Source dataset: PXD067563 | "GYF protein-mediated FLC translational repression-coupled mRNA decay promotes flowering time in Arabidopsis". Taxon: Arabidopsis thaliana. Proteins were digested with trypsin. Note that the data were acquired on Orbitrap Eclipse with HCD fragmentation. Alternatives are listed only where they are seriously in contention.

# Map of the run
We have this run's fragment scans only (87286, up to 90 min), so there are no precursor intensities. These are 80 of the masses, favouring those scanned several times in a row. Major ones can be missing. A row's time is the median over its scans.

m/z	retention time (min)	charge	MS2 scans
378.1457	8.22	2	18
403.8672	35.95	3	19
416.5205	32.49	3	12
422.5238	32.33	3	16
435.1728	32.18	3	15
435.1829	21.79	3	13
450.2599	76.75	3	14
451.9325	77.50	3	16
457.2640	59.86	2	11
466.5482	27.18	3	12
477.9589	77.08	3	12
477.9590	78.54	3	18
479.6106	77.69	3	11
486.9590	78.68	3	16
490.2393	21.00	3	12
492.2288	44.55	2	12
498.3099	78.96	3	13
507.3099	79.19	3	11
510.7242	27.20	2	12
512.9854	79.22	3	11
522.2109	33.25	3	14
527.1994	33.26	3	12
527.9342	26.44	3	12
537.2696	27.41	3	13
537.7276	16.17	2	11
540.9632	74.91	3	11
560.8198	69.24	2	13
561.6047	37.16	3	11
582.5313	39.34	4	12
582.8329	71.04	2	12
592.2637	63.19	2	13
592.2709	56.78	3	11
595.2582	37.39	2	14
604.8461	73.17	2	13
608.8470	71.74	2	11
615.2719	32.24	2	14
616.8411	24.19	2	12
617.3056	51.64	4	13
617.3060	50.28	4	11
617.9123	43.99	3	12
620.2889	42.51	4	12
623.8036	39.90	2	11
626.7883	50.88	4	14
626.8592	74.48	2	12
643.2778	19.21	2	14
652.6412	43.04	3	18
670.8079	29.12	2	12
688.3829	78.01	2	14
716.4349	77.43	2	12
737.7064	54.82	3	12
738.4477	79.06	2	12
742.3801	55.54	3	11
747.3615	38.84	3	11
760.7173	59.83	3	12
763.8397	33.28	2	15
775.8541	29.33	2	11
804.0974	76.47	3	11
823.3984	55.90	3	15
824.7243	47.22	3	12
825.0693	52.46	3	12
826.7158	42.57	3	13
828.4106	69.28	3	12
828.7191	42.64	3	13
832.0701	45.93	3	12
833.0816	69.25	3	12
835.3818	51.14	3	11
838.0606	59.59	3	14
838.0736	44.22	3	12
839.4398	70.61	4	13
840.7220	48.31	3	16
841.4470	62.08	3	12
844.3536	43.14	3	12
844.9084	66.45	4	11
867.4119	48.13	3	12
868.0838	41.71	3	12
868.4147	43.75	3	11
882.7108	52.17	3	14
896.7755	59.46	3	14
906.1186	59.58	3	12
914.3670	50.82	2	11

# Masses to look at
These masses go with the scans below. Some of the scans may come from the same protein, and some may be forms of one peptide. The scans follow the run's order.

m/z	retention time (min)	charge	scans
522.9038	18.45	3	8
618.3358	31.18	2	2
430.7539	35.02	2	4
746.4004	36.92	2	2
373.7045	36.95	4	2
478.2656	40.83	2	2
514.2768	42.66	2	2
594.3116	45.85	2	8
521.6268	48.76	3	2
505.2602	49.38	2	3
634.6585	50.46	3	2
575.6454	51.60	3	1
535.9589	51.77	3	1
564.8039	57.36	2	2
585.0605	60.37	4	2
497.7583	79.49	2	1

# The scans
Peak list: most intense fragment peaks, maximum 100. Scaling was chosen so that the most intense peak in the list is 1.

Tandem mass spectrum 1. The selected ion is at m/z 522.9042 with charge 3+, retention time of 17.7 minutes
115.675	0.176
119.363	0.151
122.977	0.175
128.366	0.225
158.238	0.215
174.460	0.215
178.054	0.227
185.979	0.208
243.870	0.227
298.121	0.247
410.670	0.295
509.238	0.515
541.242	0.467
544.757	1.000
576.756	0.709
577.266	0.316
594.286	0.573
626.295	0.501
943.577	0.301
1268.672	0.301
Best hit: no peptide assigned

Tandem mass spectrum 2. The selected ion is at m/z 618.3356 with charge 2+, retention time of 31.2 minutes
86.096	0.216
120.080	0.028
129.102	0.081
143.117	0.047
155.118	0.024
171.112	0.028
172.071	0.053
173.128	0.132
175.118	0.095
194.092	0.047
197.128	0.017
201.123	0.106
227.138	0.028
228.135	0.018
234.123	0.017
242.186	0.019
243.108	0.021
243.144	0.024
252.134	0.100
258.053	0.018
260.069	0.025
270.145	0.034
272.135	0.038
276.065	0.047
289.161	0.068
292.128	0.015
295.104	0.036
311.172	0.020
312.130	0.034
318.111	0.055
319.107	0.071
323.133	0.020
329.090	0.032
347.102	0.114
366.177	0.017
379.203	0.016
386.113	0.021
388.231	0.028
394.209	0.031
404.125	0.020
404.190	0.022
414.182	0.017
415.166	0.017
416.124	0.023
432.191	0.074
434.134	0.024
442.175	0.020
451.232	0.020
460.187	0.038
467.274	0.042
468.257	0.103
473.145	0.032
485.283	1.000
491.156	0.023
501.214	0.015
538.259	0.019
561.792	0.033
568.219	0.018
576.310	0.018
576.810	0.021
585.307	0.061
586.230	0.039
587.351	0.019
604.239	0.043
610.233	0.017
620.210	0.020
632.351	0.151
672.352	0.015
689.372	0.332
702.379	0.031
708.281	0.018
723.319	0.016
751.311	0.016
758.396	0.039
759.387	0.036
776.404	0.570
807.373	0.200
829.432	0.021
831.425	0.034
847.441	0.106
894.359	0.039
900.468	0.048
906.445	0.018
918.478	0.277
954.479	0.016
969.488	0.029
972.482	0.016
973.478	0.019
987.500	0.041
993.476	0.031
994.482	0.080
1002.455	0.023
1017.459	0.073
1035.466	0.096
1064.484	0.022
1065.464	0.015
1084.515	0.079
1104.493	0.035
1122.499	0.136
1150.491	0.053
Best hit: no confident match

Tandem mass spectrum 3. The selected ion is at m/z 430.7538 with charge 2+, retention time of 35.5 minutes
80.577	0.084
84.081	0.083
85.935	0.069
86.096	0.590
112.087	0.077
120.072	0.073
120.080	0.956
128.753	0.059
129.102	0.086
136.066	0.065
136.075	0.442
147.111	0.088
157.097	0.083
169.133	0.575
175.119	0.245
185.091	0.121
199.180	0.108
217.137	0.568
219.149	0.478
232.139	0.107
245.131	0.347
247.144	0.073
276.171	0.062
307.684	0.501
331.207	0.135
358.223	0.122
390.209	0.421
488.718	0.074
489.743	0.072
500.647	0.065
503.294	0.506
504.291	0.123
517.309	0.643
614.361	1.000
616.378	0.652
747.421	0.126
Best hit: LMIIASGR
Estimated probability: 0.95
Fragment annotation: y6 616.378 | imm. L/I 86.096 | a2 217.137 | y5 503.294 | y4 390.209 | b2 245.131 | y1 175.119 | y7 747.421 | y2 232.139 | imm. R-NH3 112.087

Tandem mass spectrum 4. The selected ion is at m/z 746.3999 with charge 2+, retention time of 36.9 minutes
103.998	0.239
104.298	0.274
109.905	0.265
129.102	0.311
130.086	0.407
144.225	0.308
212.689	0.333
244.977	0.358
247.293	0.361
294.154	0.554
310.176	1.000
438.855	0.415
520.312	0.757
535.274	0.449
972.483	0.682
Best hit: VGHALHELDPLYK
Estimated probability: 0.90
Fragment annotation: y2 310.176 | y4 520.312 | b9 972.483 | b3 294.154 | b10 2+ 535.274 | y1-NH3 130.086 | a2 129.102

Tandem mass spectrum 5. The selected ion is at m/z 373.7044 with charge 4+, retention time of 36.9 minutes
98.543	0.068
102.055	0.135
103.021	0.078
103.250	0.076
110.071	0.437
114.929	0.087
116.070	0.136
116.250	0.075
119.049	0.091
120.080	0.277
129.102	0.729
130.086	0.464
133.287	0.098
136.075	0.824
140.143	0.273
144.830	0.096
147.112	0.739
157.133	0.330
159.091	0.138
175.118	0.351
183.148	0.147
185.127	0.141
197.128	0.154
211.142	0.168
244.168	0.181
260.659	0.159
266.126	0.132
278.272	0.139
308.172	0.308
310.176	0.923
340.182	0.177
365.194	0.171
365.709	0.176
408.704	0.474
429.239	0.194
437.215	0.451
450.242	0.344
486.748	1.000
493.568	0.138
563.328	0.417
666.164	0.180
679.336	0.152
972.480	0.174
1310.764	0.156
Best hit: VGHALHELDPLYK
Estimated probability: 0.99
Fragment annotation: b9 2+ 486.748 | y2 310.176 | imm. Y 136.075 | y1 147.112 | a2 129.102 | y1-NH3 130.086 | imm. H 110.071 | int(AL-CO) 157.133 | b6 2+ 308.172 | b8 2+ 429.239 | y6-H2O 2+ 365.709 | b9 972.480 | b4 365.194 | int(PL) 211.142 | y4 2+ 260.659 | int(PL-CO) 183.148 | int(AL) 185.127 | imm. E 102.055 | int(GHA) 266.126

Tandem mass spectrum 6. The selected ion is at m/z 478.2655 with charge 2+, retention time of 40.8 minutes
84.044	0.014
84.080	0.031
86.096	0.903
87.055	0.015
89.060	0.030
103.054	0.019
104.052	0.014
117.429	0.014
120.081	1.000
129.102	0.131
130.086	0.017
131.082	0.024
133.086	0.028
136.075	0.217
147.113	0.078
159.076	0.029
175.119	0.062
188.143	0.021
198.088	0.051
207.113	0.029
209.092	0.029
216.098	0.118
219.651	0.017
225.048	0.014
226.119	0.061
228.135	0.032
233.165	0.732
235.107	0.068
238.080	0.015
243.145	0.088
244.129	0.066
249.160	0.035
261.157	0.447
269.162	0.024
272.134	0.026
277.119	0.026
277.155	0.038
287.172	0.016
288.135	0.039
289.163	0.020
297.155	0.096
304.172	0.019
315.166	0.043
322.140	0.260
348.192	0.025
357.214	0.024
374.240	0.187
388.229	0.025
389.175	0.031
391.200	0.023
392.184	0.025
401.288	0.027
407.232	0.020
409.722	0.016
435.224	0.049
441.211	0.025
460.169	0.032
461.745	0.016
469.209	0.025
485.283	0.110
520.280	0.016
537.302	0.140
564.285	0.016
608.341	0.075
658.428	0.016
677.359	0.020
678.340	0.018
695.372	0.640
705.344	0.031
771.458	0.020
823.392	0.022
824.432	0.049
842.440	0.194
Best hit: LFSAYLNK
Estimated probability: 0.99
Fragment annotation: imm. F 120.081 | imm. L/I 86.096 | a2 233.165 | b6 695.372 | b2 261.157 | int(SAY) 322.140 | imm. Y 136.075 | y7 842.440 | y3 374.240 | y4 537.302 | y1-H2O 129.102 | y2-H2O 243.145 | y1 147.113 | y5 608.341 | int(FS) 235.107 | y2-NH3 244.129 | y7-H2O 824.432 | int(SAYL) 435.224 | int(YL) 277.155 | int(YL-CO) 249.160 | int(LN) 228.135 | imm. K-NH3 84.080 | int(SA) 159.076 | int(FS-CO) 207.113 | b3 348.192 | int(FSAY) 469.209 | y3-NH3 357.214 | int(SA-CO) 131.082 | int(YLN) 391.200 | b6-H2O 677.359 | y6-NH3 678.340 | y1-NH3 130.086 | b5-H2O 564.285 | y4-NH3 520.280 | imm. N 87.055

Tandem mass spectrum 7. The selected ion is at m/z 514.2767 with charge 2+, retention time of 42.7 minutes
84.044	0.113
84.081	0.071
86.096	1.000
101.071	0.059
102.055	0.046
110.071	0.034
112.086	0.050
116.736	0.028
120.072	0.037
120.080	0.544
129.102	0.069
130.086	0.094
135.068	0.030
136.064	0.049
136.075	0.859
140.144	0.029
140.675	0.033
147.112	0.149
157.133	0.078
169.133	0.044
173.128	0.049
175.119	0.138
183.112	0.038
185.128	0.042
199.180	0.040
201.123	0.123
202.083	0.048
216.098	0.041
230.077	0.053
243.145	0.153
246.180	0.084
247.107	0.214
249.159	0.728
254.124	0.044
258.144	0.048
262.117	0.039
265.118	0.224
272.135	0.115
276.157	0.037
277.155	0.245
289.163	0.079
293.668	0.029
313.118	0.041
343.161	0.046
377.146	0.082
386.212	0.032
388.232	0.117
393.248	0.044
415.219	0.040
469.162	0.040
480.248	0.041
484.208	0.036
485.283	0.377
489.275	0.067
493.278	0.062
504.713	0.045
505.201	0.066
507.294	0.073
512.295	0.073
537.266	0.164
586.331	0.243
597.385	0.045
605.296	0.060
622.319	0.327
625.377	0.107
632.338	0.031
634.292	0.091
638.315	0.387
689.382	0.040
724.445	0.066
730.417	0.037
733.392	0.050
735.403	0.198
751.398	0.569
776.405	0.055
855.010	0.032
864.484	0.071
Best hit: YLITGGFEK
Estimated probability: 0.99
Fragment annotation: imm. L/I 86.096 | imm. Y 136.075 | a2 249.159 | y7 751.398 | imm. F 120.080 | y6 638.315 | b2 277.155 | y5 537.266 | y1 147.112 | imm. E-H2O 84.044 | y1-NH3 130.086 | y8 864.484 | imm. K-NH3 84.081 | y1-H2O 129.102 | y7-H2O 733.392 | y2-H2O 258.144 | imm. E 102.055 | y4 480.248 | int(TGG) 216.098 | int(GGF) 262.117 | y2 276.157

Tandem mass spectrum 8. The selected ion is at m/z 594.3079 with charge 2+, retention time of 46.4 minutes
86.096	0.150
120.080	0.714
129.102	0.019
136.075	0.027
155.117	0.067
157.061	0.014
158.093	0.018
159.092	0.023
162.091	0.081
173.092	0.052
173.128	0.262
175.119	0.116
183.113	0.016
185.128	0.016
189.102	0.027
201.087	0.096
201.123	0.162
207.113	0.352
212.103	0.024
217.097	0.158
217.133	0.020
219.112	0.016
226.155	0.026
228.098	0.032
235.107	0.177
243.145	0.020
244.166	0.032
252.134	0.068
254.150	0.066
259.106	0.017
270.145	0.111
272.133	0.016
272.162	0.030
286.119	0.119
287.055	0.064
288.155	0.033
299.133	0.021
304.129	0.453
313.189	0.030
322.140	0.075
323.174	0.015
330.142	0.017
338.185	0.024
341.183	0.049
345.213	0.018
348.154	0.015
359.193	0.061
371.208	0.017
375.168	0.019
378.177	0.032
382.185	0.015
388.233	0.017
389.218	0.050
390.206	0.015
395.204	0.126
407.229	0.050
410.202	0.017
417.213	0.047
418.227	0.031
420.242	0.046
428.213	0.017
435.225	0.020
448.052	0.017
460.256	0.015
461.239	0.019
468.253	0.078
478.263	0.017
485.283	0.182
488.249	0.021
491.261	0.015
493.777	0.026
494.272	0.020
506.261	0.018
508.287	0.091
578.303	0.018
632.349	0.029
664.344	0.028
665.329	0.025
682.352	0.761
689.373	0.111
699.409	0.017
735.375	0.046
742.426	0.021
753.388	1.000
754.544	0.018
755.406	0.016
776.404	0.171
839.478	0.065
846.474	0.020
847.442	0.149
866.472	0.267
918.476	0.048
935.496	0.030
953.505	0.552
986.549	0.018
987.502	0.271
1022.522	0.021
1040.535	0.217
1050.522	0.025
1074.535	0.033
Best hit: FSSLASSLGYR
Estimated probability: 0.99
Fragment annotation: y7 753.388 | y6 682.352 | imm. F 120.080 | y9 953.505 | b3-H2O 304.129 | a2 207.113 | y8 866.472 | int(SL-CO) 173.128 | y10 1040.535 | b2 235.107 | int(SL) 201.123 | b2-H2O 217.097 | imm. L/I 86.096 | y3 395.204 | y1 175.119 | int(SSL-H2O) 270.145 | y4 508.287 | y9-H2O 2+ 468.253 | b3 322.140 | int(SLA-H2O) 254.150 | int(SSLA) 359.193 | a4 407.229 | b4-H2O 417.213 | y7-H2O 735.375 | int(SSL) 288.155 | y3-NH3 378.177 | y9-H2O 935.496 | int(SLA) 272.162 | y6-H2O 664.344 | imm. Y 136.075 | y6-NH3 665.329 | y2 338.185 | b5-H2O 488.249 | y10-H2O 1022.522 | b4 435.225 | b5 506.261 | y1-NH3 158.093 | a5 478.263 | int(LA) 185.128 | int(SL-H2O) 183.113 | y4-NH3 491.261

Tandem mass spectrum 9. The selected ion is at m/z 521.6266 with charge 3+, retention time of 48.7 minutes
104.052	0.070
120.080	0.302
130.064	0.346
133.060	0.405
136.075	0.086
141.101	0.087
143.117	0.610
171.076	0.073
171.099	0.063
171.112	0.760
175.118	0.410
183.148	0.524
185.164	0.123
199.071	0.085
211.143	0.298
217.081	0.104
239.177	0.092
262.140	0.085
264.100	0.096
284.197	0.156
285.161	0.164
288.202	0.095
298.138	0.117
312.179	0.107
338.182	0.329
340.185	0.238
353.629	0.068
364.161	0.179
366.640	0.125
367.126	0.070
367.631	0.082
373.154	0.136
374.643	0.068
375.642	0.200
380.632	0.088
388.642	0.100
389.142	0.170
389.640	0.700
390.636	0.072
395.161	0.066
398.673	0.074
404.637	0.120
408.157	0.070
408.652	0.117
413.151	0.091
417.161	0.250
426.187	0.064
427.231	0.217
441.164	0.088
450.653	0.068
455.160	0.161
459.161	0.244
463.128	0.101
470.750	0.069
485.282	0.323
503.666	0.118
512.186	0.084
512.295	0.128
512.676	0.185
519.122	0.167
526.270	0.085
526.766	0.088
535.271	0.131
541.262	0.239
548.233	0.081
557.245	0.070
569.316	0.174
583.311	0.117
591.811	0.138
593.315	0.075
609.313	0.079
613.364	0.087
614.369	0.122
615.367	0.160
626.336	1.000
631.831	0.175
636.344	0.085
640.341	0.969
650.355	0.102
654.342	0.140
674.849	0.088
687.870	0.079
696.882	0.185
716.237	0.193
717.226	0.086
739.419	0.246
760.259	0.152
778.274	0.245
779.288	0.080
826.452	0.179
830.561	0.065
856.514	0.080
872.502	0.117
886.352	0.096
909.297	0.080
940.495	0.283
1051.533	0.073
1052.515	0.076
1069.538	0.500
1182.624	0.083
Best hit: AVLPIENSLGGSIHR
Estimated probability: 0.99
Fragment annotation: y6 626.336 | y12 2+ 640.341 | b2 171.112 | a2 143.117 | y10 1069.538 | y1 175.118 | int(SIH) 338.182 | y9 940.495 | y7 739.419 | int(PIENS) 541.262 | int(PIE) 340.185 | y12 3+ 427.231 | y13 2+ 696.882 | y8 826.452 | y12-NH3 2+ 631.831 | y5 569.316 | y5 2+ 285.161 | b3 284.197 | int(PIENSL) 654.342 | y11 2+ 591.811 | y10 2+ 535.271 | y4 512.295 | y2 312.179 | y10-H2O 2+ 526.270 | y11 1182.624 | y6-NH3 609.313 | y13-H2O 2+ 687.870 | y10-NH3 1052.515 | y10-H2O 1051.533 | y9 2+ 470.750

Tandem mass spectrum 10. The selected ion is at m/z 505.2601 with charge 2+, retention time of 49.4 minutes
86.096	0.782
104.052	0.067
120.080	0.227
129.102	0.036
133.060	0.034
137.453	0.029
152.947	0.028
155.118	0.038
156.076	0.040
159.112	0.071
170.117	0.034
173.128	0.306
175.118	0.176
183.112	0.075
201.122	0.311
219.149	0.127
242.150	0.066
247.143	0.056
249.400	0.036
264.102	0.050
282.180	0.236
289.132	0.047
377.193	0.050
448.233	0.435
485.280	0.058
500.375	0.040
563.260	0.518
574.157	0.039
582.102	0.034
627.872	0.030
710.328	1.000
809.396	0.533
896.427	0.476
Best hit: LSVFDAAMR
Estimated probability: 0.99
Fragment annotation: y6 710.328 | imm. L/I 86.096 | y7 809.396 | y5 563.260 | y8 896.427 | y4 448.233 | b2 201.122 | a2 173.128 | b3-H2O 282.180 | imm. F 120.080 | y1 175.118 | int(VF-CO) 219.149 | b2-H2O 183.112 | imm. M 104.052 | int(VF) 247.143 | y3 377.193 | y2-NH3 289.132

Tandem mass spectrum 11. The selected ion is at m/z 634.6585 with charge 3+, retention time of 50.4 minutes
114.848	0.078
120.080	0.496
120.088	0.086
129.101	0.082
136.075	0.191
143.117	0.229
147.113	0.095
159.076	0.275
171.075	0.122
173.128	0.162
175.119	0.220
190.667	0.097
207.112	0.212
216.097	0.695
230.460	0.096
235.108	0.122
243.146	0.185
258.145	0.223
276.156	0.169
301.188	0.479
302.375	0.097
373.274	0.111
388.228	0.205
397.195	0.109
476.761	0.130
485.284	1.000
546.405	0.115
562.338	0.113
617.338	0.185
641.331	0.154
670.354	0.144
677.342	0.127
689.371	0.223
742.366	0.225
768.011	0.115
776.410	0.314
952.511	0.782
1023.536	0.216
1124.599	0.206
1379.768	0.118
Best hit: TGGISFNTTAPLTHIDEK
Estimated probability: 0.99
Fragment annotation: y8 952.511 | b3 216.097 | imm. F 120.080 | b2 159.076 | y6 742.366 | y2-H2O 258.145 | y9 1023.536 | int(SF-CO) 207.112 | y10 1124.599 | y2 276.156 | y5 641.331 | y12 2+ 670.354 | y8 2+ 476.761 | int(SF) 235.108 | int(PLTHI) 562.338 | y1 147.113 | y1-H2O 129.101

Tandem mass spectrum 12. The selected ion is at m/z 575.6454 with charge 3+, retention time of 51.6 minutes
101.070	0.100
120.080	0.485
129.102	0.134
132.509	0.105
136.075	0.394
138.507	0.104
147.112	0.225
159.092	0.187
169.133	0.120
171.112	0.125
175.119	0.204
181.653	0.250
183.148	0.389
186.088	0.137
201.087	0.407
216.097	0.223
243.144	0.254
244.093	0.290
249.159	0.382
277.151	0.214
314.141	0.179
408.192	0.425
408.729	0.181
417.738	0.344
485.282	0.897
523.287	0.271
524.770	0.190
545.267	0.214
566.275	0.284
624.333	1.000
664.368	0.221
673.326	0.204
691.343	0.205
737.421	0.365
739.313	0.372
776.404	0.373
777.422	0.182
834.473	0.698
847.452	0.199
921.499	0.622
Best hit: IYQGQTISPITFQTK
Estimated probability: 0.99
Fragment annotation: y5 624.333 | y7 834.473 | y8 921.499 | imm. F 120.080 | imm. Y 136.075 | a2 249.159 | y6 737.421 | y7 2+ 417.738 | y4 523.287 | y1 147.112 | b2 277.151 | b6 691.343 | b6-H2O 673.326 | y7-H2O 2+ 408.729 | int(QG) 186.088 | y1-H2O 129.102 | imm. Q 101.070

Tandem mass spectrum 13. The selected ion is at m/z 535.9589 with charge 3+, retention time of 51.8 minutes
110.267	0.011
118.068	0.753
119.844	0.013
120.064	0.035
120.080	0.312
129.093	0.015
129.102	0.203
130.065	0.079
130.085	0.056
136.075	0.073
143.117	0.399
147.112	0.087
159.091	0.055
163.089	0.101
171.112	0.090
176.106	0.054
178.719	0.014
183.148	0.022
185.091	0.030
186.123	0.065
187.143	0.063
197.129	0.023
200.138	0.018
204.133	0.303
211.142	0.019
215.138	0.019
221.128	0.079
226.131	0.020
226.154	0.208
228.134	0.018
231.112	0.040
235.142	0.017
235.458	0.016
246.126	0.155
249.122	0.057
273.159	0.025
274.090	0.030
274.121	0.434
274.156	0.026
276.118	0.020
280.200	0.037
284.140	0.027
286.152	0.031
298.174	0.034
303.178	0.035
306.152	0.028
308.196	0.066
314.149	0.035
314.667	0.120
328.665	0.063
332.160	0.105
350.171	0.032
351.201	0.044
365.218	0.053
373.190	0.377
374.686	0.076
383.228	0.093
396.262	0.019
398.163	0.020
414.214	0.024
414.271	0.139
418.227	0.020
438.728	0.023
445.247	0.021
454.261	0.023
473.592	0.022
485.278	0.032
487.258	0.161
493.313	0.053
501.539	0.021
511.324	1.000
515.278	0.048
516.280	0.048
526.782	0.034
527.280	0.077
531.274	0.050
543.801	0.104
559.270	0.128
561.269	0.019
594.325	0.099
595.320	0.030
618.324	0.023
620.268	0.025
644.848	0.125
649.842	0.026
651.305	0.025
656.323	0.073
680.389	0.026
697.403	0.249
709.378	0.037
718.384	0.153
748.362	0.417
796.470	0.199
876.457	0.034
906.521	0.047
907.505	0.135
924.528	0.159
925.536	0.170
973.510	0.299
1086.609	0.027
Best hit: GIFTTLPKPGGGEFGK
Estimated probability: 0.99
Fragment annotation: y8 748.362 | a2 143.117 | imm. F 120.080 | y2 204.133 | y10 973.510 | y1-H2O 129.102 | y10 2+ 487.258 | y14 2+ 718.384 | y13 2+ 644.848 | int(FTT-H2O) 332.160 | y11 2+ 543.801 | y12 2+ 594.325 | b2 171.112 | y1 147.112 | y8 2+ 374.686 | y2-H2O 186.123 | y1-NH3 130.085 | y3 2+ 176.106 | y3 351.201 | y14-H2O 2+ 709.378 | y9 876.457 | int(FTT) 350.171 | y11 1086.609 | y7 651.305 | y9 2+ 438.728

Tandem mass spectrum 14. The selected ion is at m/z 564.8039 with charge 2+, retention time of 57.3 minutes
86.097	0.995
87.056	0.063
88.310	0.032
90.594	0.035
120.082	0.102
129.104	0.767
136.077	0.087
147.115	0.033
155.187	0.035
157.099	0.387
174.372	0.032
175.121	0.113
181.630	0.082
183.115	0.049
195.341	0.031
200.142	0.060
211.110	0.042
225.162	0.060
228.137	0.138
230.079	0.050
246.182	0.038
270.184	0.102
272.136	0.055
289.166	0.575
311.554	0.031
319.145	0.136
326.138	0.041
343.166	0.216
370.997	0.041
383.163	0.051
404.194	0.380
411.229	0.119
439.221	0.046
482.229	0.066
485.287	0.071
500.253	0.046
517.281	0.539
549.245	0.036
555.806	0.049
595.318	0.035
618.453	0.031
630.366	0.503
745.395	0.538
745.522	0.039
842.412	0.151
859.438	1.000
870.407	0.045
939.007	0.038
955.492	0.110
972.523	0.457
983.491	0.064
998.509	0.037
Best hit: GVLNDLLDNR
Estimated probability: 0.99
Fragment annotation: y7 859.438 | imm. L/I 86.097 | a2 129.104 | y2 289.166 | y4 517.281 | y6 745.395 | y5 630.366 | y8 972.523 | b2 157.099 | y3 404.194 | int(LND) 343.166 | y7-NH3 842.412 | int(LN) 228.137 | y1 175.121 | y8-NH3 955.492 | b3 270.184 | b5-NH3 482.229 | imm. N 87.056 | int(LN-CO) 200.142 | y2-NH3 272.136 | int(ND) 230.079 | precursor-H2O 2+ 555.806 | y4-NH3 500.253 | b6-NH3 595.318

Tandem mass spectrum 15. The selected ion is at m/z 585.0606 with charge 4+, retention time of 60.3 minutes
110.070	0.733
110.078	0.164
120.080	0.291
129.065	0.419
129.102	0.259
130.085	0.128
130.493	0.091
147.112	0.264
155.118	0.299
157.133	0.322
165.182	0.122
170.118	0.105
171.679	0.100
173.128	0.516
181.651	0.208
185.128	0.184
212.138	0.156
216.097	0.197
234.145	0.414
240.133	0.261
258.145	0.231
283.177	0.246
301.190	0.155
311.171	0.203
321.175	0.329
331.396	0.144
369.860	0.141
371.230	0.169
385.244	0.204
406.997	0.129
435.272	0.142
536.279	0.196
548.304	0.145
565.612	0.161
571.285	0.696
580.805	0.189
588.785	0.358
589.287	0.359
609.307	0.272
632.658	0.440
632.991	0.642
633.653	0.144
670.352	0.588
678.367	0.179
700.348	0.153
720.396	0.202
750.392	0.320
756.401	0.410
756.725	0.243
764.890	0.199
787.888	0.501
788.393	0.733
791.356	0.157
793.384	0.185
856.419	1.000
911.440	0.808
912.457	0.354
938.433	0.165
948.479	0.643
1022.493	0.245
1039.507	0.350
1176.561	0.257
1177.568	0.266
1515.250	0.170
Best hit: AGSLIAIHGDLIHQSFENLSSK
Estimated probability: 0.99
Fragment annotation: y15 2+ 856.419 | y8 911.440 | y14 2+ 13C 788.393 | imm. H 110.070 | y15 3+ 571.285 | y17 2+ 948.479 | y17 3+ 13C 632.991 | y18 3+ 670.352 | y14 2+ 787.888 | y17 3+ 632.658 | b2 129.065 | y2 234.145 | y10 2+ 13C 589.287 | y10 2+ 588.785 | y9 1039.507 | y3 321.175 | int(IA-CO) 157.133 | imm. F 120.080 | y10 13C 1177.568 | y1 147.112 | int(GSL-H2O) 240.133 | y1-H2O 129.102 | y10 1176.561 | int(GSL) 258.145 | int(SLIA) 385.244 | b4-H2O 311.171 | b3 216.097 | precursor-NH3 4+ 580.805 | int(IA) 185.128 | int(GSLI) 371.230 | y5 548.304 | int(IAIH) 435.272 | y1-NH3 130.085

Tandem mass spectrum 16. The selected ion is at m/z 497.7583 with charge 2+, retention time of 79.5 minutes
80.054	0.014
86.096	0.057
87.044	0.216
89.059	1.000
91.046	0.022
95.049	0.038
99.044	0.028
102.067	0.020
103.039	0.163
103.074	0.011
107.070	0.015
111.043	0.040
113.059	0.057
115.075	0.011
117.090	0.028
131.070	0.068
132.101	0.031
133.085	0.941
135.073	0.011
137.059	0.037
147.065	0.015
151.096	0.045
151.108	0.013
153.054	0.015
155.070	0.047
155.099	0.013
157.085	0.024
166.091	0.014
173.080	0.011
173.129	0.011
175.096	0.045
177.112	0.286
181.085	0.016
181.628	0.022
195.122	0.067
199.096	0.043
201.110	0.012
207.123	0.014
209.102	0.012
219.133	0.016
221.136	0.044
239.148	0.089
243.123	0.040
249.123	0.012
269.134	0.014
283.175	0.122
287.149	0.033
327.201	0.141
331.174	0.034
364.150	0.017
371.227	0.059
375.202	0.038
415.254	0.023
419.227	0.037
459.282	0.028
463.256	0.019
Best hit: TFDLADLSI
Estimated probability: 0.90
Fragment annotation: imm. L/I 86.096 | y1 132.101 | b3 364.150 | y2 219.133 | b2 249.123

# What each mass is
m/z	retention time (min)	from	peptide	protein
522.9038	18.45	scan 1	no label	-
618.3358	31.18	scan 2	no label	-
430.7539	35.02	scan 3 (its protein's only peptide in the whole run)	LMIIASGR	T10O22.24 (Q9LM23) (rests on one peptide)
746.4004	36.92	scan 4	VGHALHELDPLYK	PAHX
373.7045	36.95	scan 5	VGHALHELDPLYK	PAHX
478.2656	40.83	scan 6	LFSAYLNK	AK2
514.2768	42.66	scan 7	YLITGGFEK	Serine-threonine kinase receptor-associated protein (A0A384KUR2)
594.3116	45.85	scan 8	FSSLASSLGYR	PAHX
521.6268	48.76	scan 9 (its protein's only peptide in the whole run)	AVLPIENSLGGSIHR	ADT2 (rests on one peptide)
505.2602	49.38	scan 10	LSVFDAAMR	ACO3
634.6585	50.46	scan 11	TGGISFNTTAPLTHIDEK	DRG1
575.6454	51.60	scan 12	IYQGQTISPITFQTK	STR2
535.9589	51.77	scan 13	GIFTTLPKPGGGEFGK	ACO3
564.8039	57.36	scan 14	GVLNDLLDNR	atpF
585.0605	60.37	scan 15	AGSLIAIHGDLIHQSFENLSSK	PAHX
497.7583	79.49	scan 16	TFDLADLSI	GLPK

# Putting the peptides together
- Scans 4, 5, 8 and 15: 3 peptides of Phytanoyl-CoA dioxygenase (PAHX, Q9ZVF6). These scans cover residues 100-112, 120-130 and 226-247 of its 283 residues.
- Scans 10 and 13: 2 peptides of Aconitate hydratase 3, mitochondrial (ACO3, Q9SIB9). These scans cover residues 101-116 and 847-855 of its 990 residues.